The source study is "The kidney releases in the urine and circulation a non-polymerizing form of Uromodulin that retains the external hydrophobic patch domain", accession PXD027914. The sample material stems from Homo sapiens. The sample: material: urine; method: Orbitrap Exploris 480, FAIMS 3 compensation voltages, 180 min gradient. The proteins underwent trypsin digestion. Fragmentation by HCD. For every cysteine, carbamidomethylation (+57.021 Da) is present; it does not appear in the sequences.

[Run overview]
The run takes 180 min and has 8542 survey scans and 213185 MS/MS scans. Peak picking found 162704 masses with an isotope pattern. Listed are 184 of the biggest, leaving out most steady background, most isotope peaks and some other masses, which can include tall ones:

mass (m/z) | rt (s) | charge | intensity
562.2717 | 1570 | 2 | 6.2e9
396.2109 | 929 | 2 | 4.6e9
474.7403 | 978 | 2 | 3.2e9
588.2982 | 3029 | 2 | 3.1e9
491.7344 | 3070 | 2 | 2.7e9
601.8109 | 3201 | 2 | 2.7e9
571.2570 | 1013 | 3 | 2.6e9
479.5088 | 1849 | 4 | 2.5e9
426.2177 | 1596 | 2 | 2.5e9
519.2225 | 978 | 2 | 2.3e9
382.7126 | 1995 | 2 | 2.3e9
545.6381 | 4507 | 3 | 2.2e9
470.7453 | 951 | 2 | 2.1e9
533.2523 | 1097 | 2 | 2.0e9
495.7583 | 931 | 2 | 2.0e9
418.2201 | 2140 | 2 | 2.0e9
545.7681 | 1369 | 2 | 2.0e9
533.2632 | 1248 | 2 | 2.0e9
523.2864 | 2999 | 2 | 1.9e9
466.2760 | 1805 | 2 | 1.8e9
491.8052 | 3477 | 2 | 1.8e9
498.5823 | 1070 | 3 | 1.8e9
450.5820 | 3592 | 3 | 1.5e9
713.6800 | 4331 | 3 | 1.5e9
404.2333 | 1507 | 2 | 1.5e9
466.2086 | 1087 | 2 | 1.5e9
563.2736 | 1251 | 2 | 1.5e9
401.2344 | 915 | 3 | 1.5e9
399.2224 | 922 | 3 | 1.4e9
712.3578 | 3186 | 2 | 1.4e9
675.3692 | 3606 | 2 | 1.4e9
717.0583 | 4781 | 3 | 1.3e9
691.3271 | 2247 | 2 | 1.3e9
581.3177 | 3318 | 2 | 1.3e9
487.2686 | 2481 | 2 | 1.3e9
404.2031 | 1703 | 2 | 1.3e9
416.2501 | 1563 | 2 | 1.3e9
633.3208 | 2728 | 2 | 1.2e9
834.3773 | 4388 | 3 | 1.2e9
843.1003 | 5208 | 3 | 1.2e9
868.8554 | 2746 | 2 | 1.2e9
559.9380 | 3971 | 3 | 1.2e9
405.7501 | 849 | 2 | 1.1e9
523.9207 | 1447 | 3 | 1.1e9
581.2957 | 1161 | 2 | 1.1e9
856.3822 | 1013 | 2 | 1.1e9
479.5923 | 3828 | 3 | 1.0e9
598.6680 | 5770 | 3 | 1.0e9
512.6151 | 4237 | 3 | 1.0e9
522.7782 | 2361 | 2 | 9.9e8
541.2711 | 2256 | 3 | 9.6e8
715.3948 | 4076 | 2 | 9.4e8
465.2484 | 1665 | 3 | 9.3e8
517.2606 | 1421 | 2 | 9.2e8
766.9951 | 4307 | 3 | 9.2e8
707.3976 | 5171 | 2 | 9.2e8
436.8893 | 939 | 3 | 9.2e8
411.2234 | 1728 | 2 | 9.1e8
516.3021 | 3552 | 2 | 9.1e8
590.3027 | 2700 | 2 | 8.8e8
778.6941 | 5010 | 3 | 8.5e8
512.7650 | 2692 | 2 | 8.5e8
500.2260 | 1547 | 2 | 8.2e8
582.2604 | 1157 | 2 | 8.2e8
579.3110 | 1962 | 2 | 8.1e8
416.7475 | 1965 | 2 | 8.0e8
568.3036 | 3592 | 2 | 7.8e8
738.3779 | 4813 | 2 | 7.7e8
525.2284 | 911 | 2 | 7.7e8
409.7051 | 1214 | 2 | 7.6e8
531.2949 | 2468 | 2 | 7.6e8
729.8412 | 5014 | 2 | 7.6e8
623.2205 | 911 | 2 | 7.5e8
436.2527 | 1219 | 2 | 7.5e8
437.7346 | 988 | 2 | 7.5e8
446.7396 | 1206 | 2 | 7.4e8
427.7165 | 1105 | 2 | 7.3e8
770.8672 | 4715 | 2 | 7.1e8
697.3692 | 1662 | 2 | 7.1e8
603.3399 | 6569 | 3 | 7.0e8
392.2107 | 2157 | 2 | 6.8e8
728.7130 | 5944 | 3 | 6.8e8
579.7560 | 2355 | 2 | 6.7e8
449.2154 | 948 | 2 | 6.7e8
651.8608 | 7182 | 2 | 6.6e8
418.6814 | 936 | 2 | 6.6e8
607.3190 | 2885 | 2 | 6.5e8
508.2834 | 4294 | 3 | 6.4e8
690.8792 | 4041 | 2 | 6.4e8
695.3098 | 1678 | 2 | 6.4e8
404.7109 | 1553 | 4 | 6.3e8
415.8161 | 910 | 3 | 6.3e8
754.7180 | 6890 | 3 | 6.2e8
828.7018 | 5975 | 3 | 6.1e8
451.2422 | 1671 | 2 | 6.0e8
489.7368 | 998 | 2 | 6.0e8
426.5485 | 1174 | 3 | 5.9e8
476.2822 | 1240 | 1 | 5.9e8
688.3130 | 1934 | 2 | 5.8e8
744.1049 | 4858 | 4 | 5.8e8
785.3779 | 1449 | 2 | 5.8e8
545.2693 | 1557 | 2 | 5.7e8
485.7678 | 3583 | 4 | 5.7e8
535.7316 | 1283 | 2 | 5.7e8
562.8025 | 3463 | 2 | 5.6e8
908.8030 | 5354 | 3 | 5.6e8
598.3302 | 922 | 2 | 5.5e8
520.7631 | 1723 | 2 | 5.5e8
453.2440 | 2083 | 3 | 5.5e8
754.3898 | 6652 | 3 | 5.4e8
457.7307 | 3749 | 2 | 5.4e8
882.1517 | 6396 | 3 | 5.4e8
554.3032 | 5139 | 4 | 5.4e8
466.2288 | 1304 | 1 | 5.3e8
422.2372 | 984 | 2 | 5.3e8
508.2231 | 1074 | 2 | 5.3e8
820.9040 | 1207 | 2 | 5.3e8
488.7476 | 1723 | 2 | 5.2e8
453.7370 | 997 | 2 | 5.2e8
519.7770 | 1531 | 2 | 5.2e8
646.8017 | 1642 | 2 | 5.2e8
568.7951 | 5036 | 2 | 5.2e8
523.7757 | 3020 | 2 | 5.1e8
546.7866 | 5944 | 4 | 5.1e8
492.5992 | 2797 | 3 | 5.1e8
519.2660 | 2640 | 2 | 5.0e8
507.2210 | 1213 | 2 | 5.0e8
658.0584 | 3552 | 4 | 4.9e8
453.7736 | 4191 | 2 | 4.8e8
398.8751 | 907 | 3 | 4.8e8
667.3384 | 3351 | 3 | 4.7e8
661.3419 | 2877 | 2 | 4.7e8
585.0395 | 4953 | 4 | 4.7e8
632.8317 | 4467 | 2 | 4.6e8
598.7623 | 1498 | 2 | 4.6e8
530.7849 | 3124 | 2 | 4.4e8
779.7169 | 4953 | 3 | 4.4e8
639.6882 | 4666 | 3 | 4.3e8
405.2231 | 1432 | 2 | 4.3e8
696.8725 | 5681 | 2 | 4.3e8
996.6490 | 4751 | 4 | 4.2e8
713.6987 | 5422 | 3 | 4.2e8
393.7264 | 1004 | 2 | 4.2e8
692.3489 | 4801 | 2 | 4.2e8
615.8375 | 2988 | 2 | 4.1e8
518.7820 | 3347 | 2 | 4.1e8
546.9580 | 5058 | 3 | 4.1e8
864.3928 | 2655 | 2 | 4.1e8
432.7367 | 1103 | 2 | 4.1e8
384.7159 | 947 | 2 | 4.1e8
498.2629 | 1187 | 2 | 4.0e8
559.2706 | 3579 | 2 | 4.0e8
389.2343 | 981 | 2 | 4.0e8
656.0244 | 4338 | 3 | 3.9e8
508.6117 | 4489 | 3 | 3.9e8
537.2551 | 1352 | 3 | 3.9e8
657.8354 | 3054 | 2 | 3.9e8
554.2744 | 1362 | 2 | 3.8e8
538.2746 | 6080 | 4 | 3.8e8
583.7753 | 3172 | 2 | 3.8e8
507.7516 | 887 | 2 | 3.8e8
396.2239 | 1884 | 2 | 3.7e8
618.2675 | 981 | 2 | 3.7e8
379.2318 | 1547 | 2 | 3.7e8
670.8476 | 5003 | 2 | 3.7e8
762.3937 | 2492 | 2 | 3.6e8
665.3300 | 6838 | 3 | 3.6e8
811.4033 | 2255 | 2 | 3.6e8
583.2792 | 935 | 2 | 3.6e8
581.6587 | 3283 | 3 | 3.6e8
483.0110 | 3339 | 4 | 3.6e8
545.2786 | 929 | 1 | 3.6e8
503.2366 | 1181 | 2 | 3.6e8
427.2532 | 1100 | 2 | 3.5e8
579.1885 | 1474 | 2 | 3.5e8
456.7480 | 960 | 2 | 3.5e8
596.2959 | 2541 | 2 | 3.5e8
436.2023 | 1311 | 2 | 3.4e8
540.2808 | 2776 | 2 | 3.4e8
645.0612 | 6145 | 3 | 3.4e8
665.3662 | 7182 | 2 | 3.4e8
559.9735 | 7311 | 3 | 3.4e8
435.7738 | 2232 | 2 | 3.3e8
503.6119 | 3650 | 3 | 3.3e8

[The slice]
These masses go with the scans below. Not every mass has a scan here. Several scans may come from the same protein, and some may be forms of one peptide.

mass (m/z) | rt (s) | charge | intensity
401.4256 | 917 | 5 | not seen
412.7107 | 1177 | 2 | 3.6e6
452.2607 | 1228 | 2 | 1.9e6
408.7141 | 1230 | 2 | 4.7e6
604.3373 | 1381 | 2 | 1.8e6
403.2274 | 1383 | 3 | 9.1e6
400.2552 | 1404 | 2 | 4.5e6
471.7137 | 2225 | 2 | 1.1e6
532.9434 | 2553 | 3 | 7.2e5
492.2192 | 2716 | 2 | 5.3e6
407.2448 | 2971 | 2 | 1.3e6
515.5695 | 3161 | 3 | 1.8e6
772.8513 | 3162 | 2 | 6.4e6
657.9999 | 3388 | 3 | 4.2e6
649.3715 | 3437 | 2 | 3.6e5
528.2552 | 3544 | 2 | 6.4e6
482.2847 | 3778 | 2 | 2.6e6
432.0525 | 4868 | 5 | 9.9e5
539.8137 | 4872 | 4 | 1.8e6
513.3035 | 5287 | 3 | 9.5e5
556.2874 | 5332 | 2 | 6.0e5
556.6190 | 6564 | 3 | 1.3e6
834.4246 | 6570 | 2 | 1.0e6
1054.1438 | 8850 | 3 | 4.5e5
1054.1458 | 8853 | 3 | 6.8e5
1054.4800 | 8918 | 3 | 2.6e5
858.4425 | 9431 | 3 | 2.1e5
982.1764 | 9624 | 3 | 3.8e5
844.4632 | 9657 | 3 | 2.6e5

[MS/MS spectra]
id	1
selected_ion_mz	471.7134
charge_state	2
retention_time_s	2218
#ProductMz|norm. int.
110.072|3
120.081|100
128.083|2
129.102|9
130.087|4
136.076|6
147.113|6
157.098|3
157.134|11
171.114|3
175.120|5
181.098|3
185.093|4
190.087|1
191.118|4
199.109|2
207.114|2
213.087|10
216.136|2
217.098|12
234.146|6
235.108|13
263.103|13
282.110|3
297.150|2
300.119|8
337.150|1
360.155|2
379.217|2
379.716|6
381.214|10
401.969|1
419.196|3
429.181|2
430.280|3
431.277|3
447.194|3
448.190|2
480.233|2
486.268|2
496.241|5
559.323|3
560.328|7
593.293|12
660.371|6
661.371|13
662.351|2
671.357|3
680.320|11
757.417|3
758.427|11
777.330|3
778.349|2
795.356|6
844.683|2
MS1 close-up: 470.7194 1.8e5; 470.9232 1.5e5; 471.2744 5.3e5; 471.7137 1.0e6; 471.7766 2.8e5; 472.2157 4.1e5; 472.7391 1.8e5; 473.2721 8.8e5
Call: FDSPDFSK
Confidence: 99%
Close rivals: nothing close
From: Pigment epithelium-derived factor (SERPINF1, P36955)
Peak labels: 147.113: y1, 234.146: y2, 381.214: y3, 496.241: y4, 593.293: y5, 297.150: y5 2+, 680.320: y6, 795.356: y7, 263.103: b2, 447.194: b4, 129.102: y1-H2O, 130.087: y1-NH3, 216.136: y2-H2O, 429.181: b4-H2O, 235.108: a2, 419.196: a4, 157.098: internal-SP-CO, 185.093: internal-SP, 213.087: internal-PD, 282.110: internal-DSP-H2O, 300.119: internal-DSP, 360.155: internal-PDF, 120.081: imm(F)

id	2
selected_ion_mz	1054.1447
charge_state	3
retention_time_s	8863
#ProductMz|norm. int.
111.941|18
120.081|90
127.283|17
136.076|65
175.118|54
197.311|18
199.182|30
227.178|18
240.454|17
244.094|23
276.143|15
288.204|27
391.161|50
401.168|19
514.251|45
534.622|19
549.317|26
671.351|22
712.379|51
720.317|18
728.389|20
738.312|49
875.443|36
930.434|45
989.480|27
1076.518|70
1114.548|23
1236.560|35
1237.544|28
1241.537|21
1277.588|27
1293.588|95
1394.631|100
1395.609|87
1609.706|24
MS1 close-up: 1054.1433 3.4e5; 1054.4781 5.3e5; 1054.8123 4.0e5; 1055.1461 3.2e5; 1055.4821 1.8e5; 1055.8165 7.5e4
Call: LLDGDLTSDPSYFQN[Deamidated]VTGCSNYYNFLR
Confidence: 65%
Close rivals: LLDGDLTSDPSYFQ[Deamidated]NVTGCSNYYNFLR [20%]
From: Probable serine carboxypeptidase CPVL (CPVL, Q9H3G5)
Peak labels, taking the likeliest candidate: 175.118: y1, 288.204: y2, 549.317: y4, 712.379: y5, 875.443: y6, 989.480: y7, 1076.518: y8, 1236.560: y9, 1293.588: y10, 1394.631: y11, 227.178: b2, 514.251: b5, 728.389: b7, 930.434: b9, 1114.548: b11, 1277.588: b12, 199.182: a2, 244.094: internal-QN[Deamidated], 391.161: internal-FQN[Deamidated], 401.168: internal-LDGD, 738.312: internal-PSYFQN[Deamidated], 120.081: imm(F), 136.076: imm(Y)

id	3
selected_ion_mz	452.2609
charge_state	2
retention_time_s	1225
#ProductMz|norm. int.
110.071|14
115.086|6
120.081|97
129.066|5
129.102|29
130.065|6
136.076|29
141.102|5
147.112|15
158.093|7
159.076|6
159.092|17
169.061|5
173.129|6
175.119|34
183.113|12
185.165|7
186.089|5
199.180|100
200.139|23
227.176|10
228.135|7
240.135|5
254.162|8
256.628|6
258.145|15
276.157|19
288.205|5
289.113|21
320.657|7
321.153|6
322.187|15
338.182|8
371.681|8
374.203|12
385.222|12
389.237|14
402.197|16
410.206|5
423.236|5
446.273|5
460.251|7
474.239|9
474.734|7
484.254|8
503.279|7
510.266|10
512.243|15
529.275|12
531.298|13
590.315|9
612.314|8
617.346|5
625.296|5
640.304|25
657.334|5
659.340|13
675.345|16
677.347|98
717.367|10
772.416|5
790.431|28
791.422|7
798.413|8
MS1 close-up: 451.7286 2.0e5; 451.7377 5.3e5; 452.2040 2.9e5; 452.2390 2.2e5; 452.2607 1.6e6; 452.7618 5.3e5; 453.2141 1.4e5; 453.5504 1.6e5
Call: IISSNLEK
Confidence: 99%
Close rivals: nothing close
From: Proteasome activator complex subunit 2 (PSME2, Q9UL46)
Peak labels: 147.112: y1, 276.157: y2, 389.237: y3, 503.279: y4, 590.315: y5, 677.347: y6, 790.431: y7, 227.176: b2, 129.102: y1-H2O, 258.145: y2-H2O, 659.340: y6-H2O, 772.416: y7-H2O, 199.180: a2, 289.113: internal-SSN, 402.197: internal-ISSN

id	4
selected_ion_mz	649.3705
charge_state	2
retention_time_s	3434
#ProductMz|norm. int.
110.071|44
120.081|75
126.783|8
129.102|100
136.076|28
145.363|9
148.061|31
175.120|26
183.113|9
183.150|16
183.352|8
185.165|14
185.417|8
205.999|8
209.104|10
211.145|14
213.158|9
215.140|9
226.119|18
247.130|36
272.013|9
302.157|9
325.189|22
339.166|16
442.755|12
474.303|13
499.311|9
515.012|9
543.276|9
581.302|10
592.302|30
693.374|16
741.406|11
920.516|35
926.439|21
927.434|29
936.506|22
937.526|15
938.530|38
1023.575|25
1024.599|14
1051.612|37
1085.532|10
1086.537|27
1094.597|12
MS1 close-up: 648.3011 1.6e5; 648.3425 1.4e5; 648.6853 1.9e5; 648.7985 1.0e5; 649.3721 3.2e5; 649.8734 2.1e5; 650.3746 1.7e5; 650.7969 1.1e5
Call: not identified

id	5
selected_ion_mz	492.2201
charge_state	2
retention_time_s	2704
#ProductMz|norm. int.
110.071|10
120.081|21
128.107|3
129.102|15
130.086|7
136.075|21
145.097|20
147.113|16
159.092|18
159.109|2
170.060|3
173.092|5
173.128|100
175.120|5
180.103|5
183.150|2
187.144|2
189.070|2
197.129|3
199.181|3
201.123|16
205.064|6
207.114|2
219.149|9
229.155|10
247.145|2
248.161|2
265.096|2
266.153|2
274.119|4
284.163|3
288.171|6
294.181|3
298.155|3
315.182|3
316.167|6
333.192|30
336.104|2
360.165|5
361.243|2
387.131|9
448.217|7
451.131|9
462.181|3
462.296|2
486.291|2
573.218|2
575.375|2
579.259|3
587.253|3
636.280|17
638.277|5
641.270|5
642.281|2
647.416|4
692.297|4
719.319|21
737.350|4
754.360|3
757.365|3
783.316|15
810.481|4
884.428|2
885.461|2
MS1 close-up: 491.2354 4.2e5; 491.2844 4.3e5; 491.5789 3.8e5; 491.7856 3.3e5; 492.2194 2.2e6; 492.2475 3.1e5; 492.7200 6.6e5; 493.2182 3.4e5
Call: SLM[Oxidation]GMDWK
Confidence: 99%
Close rivals: nothing close
From: Probable serine carboxypeptidase CPVL (CPVL, Q9H3G5)
Peak labels: 147.113: y1, 333.192: y2, 448.217: y3, 579.259: y4, 636.280: y5, 783.316: y6, 201.123: b2, 129.102: y1-H2O, 130.086: y1-NH3, 315.182: y2-H2O, 316.167: y2-NH3, 719.319: y6-CH4SO, 284.163: b3-CH4SO, 587.253: b6-CH4SO, 173.128: a2, 189.070: internal-GM, 205.064: internal-M[Oxidation]G, 336.104: internal-M[Oxidation]GM, 451.131: internal-M[Oxidation]GMD, 159.092: imm(W)

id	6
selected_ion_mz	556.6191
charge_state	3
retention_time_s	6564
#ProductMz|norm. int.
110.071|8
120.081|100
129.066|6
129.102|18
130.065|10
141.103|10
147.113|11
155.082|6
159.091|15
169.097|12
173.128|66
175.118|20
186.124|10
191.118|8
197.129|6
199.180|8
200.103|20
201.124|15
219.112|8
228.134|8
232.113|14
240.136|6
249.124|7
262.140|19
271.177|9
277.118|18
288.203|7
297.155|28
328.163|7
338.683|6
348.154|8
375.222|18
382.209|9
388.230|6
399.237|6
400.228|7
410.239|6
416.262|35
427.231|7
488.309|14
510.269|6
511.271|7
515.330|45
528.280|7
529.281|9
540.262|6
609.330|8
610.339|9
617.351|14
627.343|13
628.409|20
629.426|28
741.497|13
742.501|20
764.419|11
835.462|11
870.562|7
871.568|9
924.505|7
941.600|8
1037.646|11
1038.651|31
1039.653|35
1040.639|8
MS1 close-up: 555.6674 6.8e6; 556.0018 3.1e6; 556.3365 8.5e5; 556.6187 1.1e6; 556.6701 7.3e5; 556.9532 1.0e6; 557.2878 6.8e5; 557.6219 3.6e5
Call: KQNWFEAFEILDK
Confidence: 99%
Close rivals: nothing close
From: Probable serine carboxypeptidase CPVL (CPVL, Q9H3G5)
Peak labels: 147.113: y1, 262.140: y2, 375.222: y3, 488.309: y4, 617.351: y5, 764.419: y6, 835.462: y7, 129.102: y1-H2O, 240.136: b2-NH3, 120.081: b2-H2O 2+, 540.262: b4-NH3, 348.154: internal-FEA, 159.091: imm(W)

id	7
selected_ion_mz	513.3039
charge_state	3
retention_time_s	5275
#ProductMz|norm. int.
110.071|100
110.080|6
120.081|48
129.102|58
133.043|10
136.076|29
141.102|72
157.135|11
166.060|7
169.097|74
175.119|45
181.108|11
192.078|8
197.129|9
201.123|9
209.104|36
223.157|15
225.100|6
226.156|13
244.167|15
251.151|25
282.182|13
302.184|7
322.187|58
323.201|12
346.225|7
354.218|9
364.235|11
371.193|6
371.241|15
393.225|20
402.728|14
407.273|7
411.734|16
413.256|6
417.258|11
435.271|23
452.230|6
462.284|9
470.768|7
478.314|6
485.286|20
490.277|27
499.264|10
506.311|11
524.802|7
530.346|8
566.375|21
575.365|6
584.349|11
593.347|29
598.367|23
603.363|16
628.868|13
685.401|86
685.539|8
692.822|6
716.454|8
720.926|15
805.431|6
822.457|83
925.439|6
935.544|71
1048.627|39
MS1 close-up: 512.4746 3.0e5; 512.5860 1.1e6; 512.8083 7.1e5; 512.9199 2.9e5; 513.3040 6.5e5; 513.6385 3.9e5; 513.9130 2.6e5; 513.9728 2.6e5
Call: PAIAHLIHSLNPVR
Confidence: 99%
Close rivals: nothing close
From: Probable serine carboxypeptidase CPVL (CPVL, Q9H3G5)
Peak labels: 175.119: y1, 371.241: y3, 485.286: y4, 598.367: y5, 685.401: y6, 822.457: y7, 411.734: y7 2+, 935.544: y8, 1048.627: y9, 593.347: y10 2+, 628.868: y11 2+, 720.926: y13 2+, 169.097: b2, 282.182: b3, 490.277: b5, 603.363: b6, 302.184: b6 2+, 716.454: b7, 470.768: b9 2+, 354.218: y3-NH3, 805.431: y7-NH3, 402.728: y7-H2O 2+, 584.349: y10-H2O 2+, 141.102: a2, 462.284: a5, 575.365: a6, 181.108: internal-AH-CO, 197.129: internal-PV, 201.123: internal-SL, 209.104: internal-AH, 223.157: internal-HL-CO, 225.100: internal-HS, 251.151: internal-HL, 322.187: internal-IAH, 364.235: internal-HLI, 393.225: internal-AIAH, 435.271: internal-IAHL, 110.071: imm(H)

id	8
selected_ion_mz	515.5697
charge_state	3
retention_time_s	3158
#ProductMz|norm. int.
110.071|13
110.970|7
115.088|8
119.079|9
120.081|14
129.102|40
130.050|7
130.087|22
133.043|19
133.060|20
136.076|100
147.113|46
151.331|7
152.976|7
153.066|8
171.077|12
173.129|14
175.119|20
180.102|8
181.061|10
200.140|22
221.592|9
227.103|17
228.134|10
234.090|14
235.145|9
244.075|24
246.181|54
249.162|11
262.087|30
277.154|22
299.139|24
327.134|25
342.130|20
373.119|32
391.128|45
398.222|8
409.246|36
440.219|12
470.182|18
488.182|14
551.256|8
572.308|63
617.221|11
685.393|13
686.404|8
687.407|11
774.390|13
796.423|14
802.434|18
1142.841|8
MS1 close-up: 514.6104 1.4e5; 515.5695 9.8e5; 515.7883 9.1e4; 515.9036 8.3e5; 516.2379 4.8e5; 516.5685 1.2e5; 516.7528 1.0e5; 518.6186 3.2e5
Call: CTEPEDQLYYVK
Confidence: 99%
Close rivals: nothing close
From: Probable serine carboxypeptidase CPVL (CPVL, Q9H3G5)
Peak labels: 147.113: y1, 246.181: y2, 409.246: y3, 572.308: y4, 685.393: y5, 262.087: b2, 391.128: b3, 488.182: b4, 617.221: b5, 129.102: y1-H2O, 130.087: y1-NH3, 796.423: y6-NH3, 244.075: b2-H2O, 373.119: b3-H2O, 133.043: a1, 234.090: a2, 227.103: internal-EP, 249.162: internal-LY-CO, 277.154: internal-LY, 299.139: internal-YY-CO, 327.134: internal-YY, 342.130: internal-PED, 440.219: internal-LYY, 136.076: imm(Y)

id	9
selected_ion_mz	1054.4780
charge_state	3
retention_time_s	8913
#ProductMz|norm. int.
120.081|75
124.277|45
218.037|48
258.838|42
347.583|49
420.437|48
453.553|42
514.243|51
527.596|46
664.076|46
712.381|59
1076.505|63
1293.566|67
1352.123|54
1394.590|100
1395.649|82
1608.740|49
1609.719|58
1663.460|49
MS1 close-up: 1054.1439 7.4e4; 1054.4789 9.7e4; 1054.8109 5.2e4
Call: LLDGDLTSDPSYFQN[Deamidated]VTGCSNYYNFLR as its M+1 isotope
Confidence: 45%
Close rivals: LLDGDLTSDPSYFQ[Deamidated]NVTGCSNYYNFLR as its M+1 isotope [15%]
From: Probable serine carboxypeptidase CPVL (CPVL, Q9H3G5), if the peptide is right
Peak labels, taking the likeliest candidate: 712.381: y5, 1076.505: y8, 1293.566: y10, 1394.590: y11, 1608.740: y13, 514.243: b5, 120.081: imm(F)

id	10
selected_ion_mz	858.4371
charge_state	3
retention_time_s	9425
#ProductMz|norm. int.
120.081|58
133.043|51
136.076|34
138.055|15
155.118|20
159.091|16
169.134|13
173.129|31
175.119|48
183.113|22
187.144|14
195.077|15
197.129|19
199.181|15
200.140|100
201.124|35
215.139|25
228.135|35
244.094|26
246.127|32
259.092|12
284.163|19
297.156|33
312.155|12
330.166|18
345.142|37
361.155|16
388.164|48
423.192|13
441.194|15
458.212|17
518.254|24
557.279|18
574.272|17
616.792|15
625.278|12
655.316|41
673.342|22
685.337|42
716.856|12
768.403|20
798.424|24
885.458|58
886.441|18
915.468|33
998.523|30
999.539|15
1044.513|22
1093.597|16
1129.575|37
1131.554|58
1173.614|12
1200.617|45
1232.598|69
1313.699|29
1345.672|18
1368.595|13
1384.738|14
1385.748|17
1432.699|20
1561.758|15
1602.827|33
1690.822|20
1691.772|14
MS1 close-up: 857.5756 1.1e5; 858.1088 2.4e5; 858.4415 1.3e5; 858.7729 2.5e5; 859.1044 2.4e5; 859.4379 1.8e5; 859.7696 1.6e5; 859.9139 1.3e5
Call: VTQNLTLIEESLTSEFIHDIDR
Confidence: 99%
Close rivals: nothing close
From: Pigment epithelium-derived factor (SERPINF1, P36955)
Peak labels: 175.119: y1, 518.254: y4, 655.316: y5, 768.403: y6, 915.468: y7, 1044.513: y8, 1131.554: y9, 1232.598: y10, 616.792: y10 2+, 1345.672: y11, 673.342: y11 2+, 1432.699: y12, 716.856: y12 2+, 1561.758: y13, 1690.822: y14, 201.124: b2, 557.279: y9-H2O 2+, 183.113: b2-H2O, 312.155: b3-NH3, 173.129: a2, 330.166: internal-ESL, 120.081: imm(F)

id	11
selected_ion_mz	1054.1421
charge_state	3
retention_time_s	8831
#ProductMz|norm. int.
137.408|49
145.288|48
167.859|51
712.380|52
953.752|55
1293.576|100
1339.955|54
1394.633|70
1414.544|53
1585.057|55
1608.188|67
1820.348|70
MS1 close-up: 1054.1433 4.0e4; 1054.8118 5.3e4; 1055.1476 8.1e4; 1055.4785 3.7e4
Call: LLDGDLTSDPSYFQN[Deamidated]VTGCSNYYNFLR
Confidence: 45%
Close rivals: LLDGDLTSDPSYFQ[Deamidated]NVTGCSNYYNFLR [15%]
From: Probable serine carboxypeptidase CPVL (CPVL, Q9H3G5), if the peptide is right
Peak labels, taking the likeliest candidate: 712.380: y5, 1293.576: y10, 1394.633: y11

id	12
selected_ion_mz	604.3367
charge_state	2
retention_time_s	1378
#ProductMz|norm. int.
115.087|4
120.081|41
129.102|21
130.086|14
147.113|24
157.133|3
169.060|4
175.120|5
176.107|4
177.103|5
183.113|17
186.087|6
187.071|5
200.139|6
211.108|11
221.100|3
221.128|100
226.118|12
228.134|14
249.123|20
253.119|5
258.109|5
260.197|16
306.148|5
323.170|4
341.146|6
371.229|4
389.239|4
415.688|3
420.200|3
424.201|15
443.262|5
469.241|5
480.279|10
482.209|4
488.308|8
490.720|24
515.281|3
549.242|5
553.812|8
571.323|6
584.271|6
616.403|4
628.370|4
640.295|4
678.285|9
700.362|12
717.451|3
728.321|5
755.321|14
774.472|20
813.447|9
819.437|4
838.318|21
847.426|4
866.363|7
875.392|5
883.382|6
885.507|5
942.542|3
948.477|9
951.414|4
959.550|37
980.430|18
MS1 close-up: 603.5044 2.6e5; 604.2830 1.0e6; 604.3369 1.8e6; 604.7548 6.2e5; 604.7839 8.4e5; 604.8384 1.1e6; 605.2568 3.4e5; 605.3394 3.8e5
Call: TFGQGTKVEIK
Confidence: 99%
Close rivals: nothing close
From: Immunoglobulin kappa joining 1 (IGKJ1, A0A0A0MT89)
Peak labels: 147.113: y1, 260.197: y2, 389.239: y3, 488.308: y4, 616.403: y5, 717.451: y6, 774.472: y7, 959.550: y9, 480.279: y9 2+, 553.812: y10 2+, 249.123: b2, 306.148: b3, 819.437: b8, 948.477: b9, 129.102: y1-H2O, 130.086: y1-NH3, 371.229: y3-H2O, 885.507: y8-NH3, 221.128: a2, 186.087: internal-GQ, 120.081: imm(F)

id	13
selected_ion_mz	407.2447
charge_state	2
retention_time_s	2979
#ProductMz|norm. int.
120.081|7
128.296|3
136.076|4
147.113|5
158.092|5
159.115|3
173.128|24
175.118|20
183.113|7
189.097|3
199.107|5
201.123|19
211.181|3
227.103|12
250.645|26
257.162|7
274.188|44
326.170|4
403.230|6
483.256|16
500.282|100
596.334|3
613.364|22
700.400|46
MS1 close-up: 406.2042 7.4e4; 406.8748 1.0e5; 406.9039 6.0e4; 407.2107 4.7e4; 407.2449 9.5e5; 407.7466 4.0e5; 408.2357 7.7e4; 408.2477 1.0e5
Call: LSLPEVR
Confidence: 99%
Close rivals: nothing close
From: Probable serine carboxypeptidase CPVL (CPVL, Q9H3G5)
Peak labels: 175.118: y1, 274.188: y2, 403.230: y3, 500.282: y4, 250.645: y4 2+, 613.364: y5, 700.400: y6, 201.123: b2, 158.092: y1-NH3, 257.162: y2-NH3, 483.256: y4-NH3, 596.334: y5-NH3, 183.113: b2-H2O, 173.128: a2, 199.107: internal-PE-CO, 227.103: internal-PE, 326.170: internal-PEV

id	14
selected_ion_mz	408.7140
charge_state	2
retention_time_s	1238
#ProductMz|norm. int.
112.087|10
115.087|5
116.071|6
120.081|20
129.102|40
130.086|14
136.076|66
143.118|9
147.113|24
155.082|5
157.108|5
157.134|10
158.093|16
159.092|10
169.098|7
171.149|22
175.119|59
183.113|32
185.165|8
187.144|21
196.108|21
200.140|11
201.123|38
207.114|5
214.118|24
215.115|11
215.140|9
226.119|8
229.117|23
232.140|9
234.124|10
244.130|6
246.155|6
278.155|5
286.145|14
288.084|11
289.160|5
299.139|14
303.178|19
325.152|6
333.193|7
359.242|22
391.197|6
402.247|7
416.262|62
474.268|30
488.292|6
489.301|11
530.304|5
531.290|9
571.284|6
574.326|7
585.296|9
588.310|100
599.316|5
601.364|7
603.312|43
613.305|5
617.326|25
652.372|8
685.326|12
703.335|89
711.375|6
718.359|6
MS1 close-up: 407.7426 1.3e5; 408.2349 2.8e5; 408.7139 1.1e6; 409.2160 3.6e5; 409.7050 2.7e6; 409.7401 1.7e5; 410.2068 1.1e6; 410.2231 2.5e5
Call: LDGDLAGR
Confidence: 99%
Close rivals: nothing close
From: Creatine kinase B-type (CKB, P12277)
Peak labels: 175.119: y1, 232.140: y2, 303.178: y3, 416.262: y4, 531.290: y5, 588.310: y6, 703.335: y7, 229.117: b2, 585.296: b6, 157.108: y1-H2O, 158.093: y1-NH3, 215.115: y2-NH3, 571.284: y6-NH3, 685.326: y7-H2O, 201.123: a2, 288.084: internal-DGD, 112.087: imm(R-NH3)

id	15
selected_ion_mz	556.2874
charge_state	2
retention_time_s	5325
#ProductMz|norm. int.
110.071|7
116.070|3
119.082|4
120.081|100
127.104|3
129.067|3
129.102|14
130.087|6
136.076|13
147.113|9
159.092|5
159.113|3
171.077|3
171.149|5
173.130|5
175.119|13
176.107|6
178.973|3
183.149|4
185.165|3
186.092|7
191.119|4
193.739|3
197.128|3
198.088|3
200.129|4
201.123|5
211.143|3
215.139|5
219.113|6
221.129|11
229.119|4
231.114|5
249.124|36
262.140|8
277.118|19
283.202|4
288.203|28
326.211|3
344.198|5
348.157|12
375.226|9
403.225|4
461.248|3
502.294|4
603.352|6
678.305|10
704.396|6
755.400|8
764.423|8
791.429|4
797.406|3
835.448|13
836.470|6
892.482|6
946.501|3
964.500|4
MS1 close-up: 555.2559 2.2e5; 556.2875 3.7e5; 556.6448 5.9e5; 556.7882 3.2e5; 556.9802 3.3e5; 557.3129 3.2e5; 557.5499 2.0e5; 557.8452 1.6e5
Compared with scan 6, the neutral mass is about 556.28 Da lighter. The peaks in common include that scan's y1, y2, y3, y6 and y7.
Call: FEAFEILDK
Confidence: 99%
Close rivals: nothing close
From: Probable serine carboxypeptidase CPVL (CPVL, Q9H3G5)
Peak labels: 147.113: y1, 262.140: y2, 375.226: y3, 764.423: y6, 835.448: y7, 964.500: y8, 277.118: b2, 348.157: b3, 129.102: y1-H2O, 130.087: y1-NH3, 946.501: y8-H2O, 249.124: a2, 191.119: internal-AF-CO, 201.123: internal-LD-CO, 219.113: internal-AF, 229.119: internal-LD, 120.081: imm(F)

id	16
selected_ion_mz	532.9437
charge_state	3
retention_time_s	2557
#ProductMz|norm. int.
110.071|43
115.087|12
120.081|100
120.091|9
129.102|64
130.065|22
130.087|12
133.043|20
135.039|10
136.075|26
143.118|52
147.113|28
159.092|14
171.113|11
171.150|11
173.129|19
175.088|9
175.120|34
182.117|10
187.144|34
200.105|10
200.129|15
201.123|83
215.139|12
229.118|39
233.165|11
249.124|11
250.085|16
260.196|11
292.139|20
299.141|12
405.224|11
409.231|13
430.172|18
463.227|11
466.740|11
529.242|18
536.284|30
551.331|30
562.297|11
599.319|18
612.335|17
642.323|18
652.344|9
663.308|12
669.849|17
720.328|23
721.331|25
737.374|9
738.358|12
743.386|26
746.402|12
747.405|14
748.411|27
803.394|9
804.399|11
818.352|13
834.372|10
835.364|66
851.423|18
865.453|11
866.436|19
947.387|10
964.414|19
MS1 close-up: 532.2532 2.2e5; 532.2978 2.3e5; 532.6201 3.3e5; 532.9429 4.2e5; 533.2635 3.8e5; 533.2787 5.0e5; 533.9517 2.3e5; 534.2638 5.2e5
Call: YHEVLQFEPGHIK
Confidence: 99%
Close rivals: nothing close
From: Platelet-derived growth factor D (PDGFD, Q9GZP0)
Peak labels: 147.113: y1, 260.196: y2, 551.331: y5, 430.172: b3, 529.242: b4, 642.323: b5, 129.102: y1-H2O, 130.087: y1-NH3, 405.224: y7-H2O 2+, 292.139: internal-PGH, 110.071: imm(H), 120.081: imm(F), 136.075: imm(Y)

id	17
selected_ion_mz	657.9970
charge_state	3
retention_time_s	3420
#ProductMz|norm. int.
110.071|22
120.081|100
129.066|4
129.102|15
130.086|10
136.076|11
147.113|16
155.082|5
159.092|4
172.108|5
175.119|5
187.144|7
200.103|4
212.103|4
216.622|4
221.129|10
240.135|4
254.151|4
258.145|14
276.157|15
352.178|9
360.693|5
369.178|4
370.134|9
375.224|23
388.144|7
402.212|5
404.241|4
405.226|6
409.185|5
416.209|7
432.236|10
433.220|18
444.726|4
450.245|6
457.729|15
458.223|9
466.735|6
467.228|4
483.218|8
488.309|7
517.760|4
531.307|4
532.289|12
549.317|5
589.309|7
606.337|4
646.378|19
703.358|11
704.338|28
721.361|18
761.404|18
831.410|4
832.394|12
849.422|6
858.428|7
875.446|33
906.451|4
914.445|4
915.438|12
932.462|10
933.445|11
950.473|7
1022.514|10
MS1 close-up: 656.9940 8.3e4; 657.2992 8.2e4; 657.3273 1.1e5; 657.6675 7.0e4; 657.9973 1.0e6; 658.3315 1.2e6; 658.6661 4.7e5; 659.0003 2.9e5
Call: QAIHVGN[Deamidated]QTFNDGTIVEK
Confidence: 90%
Close rivals: nothing close
From: Probable serine carboxypeptidase CPVL (CPVL, Q9H3G5)
Peak labels: 147.113: y1, 276.157: y2, 375.224: y3, 488.309: y4, 646.378: y6, 761.404: y7, 875.446: y8, 1022.514: y9, 200.103: b2, 450.245: b4, 549.317: b5, 606.337: b6, 721.361: b7, 849.422: b8, 950.473: b9, 129.102: y1-H2O, 130.086: y1-NH3, 258.145: y2-H2O, 858.428: y8-NH3, 432.236: b4-H2O, 433.220: b4-NH3, 216.622: b4-H2O 2+, 531.307: b5-H2O, 532.289: b5-NH3, 589.309: b6-NH3, 703.358: b7-H2O, 704.338: b7-NH3, 352.178: b7-H2O 2+, 831.410: b8-H2O, 832.394: b8-NH3, 416.209: b8-H2O 2+, 932.462: b9-H2O, 933.445: b9-NH3, 466.735: b9-H2O 2+, 467.228: b9-NH3 2+, 172.108: a2, 388.144: internal-NDGT, 409.185: internal-HVGN[Deamidated], 110.071: imm(H), 120.081: imm(F)

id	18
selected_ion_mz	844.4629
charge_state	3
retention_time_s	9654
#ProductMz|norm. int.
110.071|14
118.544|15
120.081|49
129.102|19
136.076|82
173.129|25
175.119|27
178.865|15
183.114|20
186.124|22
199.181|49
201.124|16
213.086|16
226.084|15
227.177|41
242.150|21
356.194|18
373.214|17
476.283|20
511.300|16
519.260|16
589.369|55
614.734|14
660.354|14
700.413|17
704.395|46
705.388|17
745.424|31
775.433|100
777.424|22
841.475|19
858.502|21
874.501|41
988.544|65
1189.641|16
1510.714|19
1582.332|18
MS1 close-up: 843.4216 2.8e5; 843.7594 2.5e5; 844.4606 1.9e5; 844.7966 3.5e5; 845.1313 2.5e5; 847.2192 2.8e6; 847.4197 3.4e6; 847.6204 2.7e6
Call: IIYLNQLLQEDSLNVADLTSLR
Confidence: 90%
Close rivals: nothing close
From: Proteasome activator complex subunit 2 (PSME2, Q9UL46)
Peak labels: 175.119: y1, 476.283: y4, 589.369: y5, 704.395: y6, 775.433: y7, 874.501: y8, 988.544: y9, 227.177: b2, 745.424: b6, 858.502: b7, 199.181: a2, 173.129: internal-SL-CO, 183.114: internal-SL-H2O, 201.124: internal-SL, 242.150: internal-QL, 356.194: internal-LNQ, 519.260: internal-YLNQ, 136.076: imm(Y)

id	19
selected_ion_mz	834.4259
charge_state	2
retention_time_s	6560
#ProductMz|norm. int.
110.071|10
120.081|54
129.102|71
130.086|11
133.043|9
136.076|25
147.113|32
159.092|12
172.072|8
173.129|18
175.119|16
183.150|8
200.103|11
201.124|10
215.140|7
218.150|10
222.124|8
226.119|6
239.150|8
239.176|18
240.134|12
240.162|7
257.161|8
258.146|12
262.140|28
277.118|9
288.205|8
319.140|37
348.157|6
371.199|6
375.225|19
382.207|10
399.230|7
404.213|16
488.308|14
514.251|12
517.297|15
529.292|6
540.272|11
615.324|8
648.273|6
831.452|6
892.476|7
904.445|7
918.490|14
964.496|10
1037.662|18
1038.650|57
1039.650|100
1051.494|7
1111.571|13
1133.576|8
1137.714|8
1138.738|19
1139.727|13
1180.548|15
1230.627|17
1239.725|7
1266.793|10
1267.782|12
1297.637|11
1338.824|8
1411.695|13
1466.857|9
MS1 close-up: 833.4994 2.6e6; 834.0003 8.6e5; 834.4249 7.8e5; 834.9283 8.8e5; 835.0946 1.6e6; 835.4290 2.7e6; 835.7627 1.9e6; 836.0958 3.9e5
Same neutral mass as scan 6, in a different charge state and at about the same time. Recurring here: scan 6's y1, y2, y3 and y4.
Call: KQNWFEAFEILDK
Confidence: 99%
Close rivals: nothing close
From: Probable serine carboxypeptidase CPVL (CPVL, Q9H3G5)
Peak labels: 147.113: y1, 262.140: y2, 375.225: y3, 488.308: y4, 964.496: y8, 1111.571: y9, 1297.637: y10, 1411.695: y11, 257.161: b2, 371.199: b3, 904.445: b7, 1051.494: b8, 1180.548: b9, 129.102: y1-H2O, 130.086: y1-NH3, 239.150: b2-H2O, 240.134: b2-NH3, 348.157: internal-FEA, 120.081: imm(F), 159.092: imm(W)

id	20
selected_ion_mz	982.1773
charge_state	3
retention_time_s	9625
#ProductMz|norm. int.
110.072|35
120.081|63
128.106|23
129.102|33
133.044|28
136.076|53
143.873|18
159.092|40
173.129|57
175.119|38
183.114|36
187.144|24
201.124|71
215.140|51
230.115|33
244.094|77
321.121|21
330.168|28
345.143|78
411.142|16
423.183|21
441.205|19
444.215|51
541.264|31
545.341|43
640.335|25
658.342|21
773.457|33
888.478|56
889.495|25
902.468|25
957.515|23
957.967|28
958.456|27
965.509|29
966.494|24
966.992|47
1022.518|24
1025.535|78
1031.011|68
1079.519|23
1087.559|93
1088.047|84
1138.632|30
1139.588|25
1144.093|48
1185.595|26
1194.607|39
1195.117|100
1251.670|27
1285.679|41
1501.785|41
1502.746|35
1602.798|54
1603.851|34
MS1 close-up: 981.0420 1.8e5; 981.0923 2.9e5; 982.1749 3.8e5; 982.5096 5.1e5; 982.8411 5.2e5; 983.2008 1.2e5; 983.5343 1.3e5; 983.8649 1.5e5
Call: VTQ[Deamidated]NLTLIEESLTSEFIHDIDRELK
Confidence: 55%
Close rivals: VTQN[Deamidated]LTLIEESLTSEFIHDIDRELK [45%]
The fragments leave the site open.
From: Pigment epithelium-derived factor (SERPINF1, P36955)
Peak labels, taking the likeliest candidate: 545.341: y4, 773.457: y6, 888.478: y7, 1025.535: y8, 1138.632: y9, 1285.679: y10, 1501.785: y12, 1602.798: y13, 966.494: y16 2+, 1031.011: y17 2+, 1087.559: y18 2+, 1144.093: y19 2+, 1194.607: y20 2+, 201.124: b2, 330.168: b3, 444.215: b4, 658.342: b6, 129.102: y1-H2O, 957.967: y16-NH3 2+, 1185.595: y20-H2O 2+, 183.114: b2-H2O, 640.335: b6-H2O, 173.129: a2, 187.144: internal-LT-CO, 215.140: internal-LT, 244.094: internal-Q[Deamidated]N, 345.143: internal-TQ[Deamidated]N, 110.072: imm(H), 120.081: imm(F), 966.992: y16 2+ 13C, 1195.117: y20 2+ 13C

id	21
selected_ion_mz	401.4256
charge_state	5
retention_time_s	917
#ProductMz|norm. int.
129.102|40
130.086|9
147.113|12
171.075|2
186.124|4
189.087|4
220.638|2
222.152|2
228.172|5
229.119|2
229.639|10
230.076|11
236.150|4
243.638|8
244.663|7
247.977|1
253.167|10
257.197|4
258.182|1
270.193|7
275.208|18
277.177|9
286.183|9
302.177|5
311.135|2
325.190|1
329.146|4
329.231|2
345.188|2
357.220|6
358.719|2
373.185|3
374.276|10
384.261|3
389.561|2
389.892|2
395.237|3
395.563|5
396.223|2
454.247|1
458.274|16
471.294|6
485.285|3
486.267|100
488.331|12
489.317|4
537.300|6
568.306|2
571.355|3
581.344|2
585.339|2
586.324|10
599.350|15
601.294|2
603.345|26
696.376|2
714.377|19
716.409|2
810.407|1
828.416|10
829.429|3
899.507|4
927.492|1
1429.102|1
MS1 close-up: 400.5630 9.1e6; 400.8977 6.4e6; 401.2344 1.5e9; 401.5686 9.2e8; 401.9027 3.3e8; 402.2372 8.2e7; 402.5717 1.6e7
Call: unassigned

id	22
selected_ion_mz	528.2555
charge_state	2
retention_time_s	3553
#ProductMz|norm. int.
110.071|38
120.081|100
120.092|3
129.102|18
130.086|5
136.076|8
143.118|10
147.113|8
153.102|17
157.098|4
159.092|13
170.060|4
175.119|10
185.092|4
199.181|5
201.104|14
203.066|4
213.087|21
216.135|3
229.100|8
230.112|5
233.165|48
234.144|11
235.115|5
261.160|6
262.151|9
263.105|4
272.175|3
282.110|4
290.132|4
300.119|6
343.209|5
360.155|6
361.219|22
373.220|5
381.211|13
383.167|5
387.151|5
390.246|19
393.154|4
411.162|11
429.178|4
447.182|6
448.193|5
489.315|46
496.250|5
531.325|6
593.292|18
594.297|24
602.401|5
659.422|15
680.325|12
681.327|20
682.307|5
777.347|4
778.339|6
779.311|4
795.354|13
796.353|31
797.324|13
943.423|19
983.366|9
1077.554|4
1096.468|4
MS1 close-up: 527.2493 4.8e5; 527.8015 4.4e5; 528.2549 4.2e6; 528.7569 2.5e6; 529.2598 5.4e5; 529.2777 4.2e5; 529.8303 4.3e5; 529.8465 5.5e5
Against scan 1, the neutral mass is about 113.08 Da heavier. The peaks in common include scan 1's y1, y2, y3, y5, y6 and y7.
Call: LFDSPDFSK
Confidence: 99%
Close rivals: nothing close
From: Pigment epithelium-derived factor (SERPINF1, P36955)
Peak labels: 147.113: y1, 234.144: y2, 381.211: y3, 593.292: y5, 680.325: y6, 795.354: y7, 261.160: b2, 129.102: y1-H2O, 130.086: y1-NH3, 216.135: y2-H2O, 777.347: y7-H2O, 233.165: a2, 282.110: internal-DSP-H2O, 300.119: internal-DSP, 360.155: internal-PDF, 120.081: imm(F)

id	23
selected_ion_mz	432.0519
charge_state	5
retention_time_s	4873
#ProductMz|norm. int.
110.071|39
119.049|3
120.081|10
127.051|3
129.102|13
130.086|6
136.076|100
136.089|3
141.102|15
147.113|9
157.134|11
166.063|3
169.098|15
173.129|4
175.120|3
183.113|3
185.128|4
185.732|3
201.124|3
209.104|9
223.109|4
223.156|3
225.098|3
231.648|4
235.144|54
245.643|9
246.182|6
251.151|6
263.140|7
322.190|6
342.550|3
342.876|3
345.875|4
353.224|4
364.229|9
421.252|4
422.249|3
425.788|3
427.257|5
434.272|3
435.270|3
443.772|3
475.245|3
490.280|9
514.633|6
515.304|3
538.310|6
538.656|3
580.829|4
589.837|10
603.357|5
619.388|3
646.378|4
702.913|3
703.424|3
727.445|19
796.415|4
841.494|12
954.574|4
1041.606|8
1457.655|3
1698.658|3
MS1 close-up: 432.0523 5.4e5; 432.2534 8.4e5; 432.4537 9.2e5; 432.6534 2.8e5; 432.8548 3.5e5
Call: YVPAIAHLIHSLNPVREVK
Confidence: 99%
Close rivals: nothing close
From: Probable serine carboxypeptidase CPVL (CPVL, Q9H3G5)
Peak labels: 147.113: y1, 246.182: y2, 727.445: y6, 364.229: y6 2+, 841.494: y7, 421.252: y7 2+, 954.574: y8, 1041.606: y9, 589.837: y10 2+, 646.378: y11 2+, 702.913: y12 2+, 514.633: y13 3+, 538.310: y14 3+, 263.140: b2, 129.102: y1-H2O, 130.086: y1-NH3, 580.829: y10-H2O 2+, 235.144: a2, 141.102: internal-PA-CO, 157.134: internal-AI-CO, 169.098: internal-PA, 173.129: internal-SL-CO, 183.113: internal-SL-H2O, 185.128: internal-AI, 201.124: internal-SL, 209.104: internal-AH, 223.156: internal-HL-CO, 225.098: internal-HS, 251.151: internal-HL, 322.190: internal-IAH, 435.270: internal-IAHL, 490.280: internal-PAIAH, 110.071: imm(H), 136.076: imm(Y)

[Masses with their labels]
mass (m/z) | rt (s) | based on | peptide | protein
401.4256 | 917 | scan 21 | no label | -
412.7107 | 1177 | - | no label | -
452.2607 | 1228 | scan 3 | IISSNLEK | PSME2
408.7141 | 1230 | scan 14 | LDGDLAGR | CKB
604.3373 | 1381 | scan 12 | TFGQGTKVEIK | IGKJ1
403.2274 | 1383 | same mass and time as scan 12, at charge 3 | TFGQGTKVEIK | IGKJ1
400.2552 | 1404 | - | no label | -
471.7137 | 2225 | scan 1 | FDSPDFSK | SERPINF1
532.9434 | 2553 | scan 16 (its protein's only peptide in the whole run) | YHEVLQFEPGHIK | PDGFD (rests on one peptide)
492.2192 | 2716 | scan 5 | SLM[Oxidation]GMDWK | CPVL
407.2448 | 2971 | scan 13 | LSLPEVR | CPVL
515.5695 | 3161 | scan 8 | CTEPEDQLYYVK | CPVL
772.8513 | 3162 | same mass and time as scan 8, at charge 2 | CTEPEDQLYYVK | CPVL
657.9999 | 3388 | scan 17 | QAIHVGN[Deamidated]QTFNDGTIVEK | CPVL
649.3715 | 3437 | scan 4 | no label | -
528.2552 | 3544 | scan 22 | LFDSPDFSK | SERPINF1
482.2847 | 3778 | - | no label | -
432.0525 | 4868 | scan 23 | YVPAIAHLIHSLNPVREVK | CPVL
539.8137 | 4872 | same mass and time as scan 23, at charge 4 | YVPAIAHLIHSLNPVREVK | CPVL
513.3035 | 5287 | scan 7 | PAIAHLIHSLNPVR | CPVL
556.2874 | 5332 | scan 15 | FEAFEILDK | CPVL
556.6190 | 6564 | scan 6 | KQNWFEAFEILDK | CPVL
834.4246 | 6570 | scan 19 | KQNWFEAFEILDK | CPVL
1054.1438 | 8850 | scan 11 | LLDGDLTSDPSYFQN[Deamidated]VTGCSNYYNFLR (only a guess) | CPVL, if the peptide is right
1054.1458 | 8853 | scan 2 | LLDGDLTSDPSYFQN[Deamidated]VTGCSNYYNFLR (uncertain) | CPVL
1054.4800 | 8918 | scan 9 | LLDGDLTSDPSYFQN[Deamidated]VTGCSNYYNFLR as its M+1 isotope (only a guess) | CPVL, if the peptide is right
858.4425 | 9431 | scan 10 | VTQNLTLIEESLTSEFIHDIDR | SERPINF1
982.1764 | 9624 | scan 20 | VTQ[Deamidated]NLTLIEESLTSEFIHDIDRELK (site uncertain) | SERPINF1
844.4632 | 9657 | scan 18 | IIYLNQLLQEDSLNVADLTSLR | PSME2

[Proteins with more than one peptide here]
- Scans 1, 10, 20 and 22: 4 peptides of Pigment epithelium-derived factor (SERPINF1, P36955). These scans cover residues 282-306 and 337-345 of its 418 residues.
- Scans 2, 5, 6, 7, 8, 13, 15, 17, 19 and 23: 9 peptides of Probable serine carboxypeptidase CPVL (CPVL, Q9H3G5). These scans cover residues 209-227, 280-331, 333-357 and 399-406 of its 476 residues. Scans 9 and 11 may belong here too.
- Scans 3 and 18: 2 peptides of Proteasome activator complex subunit 2 (PSME2, Q9UL46). These scans cover residues 40-61 and 219-226 of its 239 residues.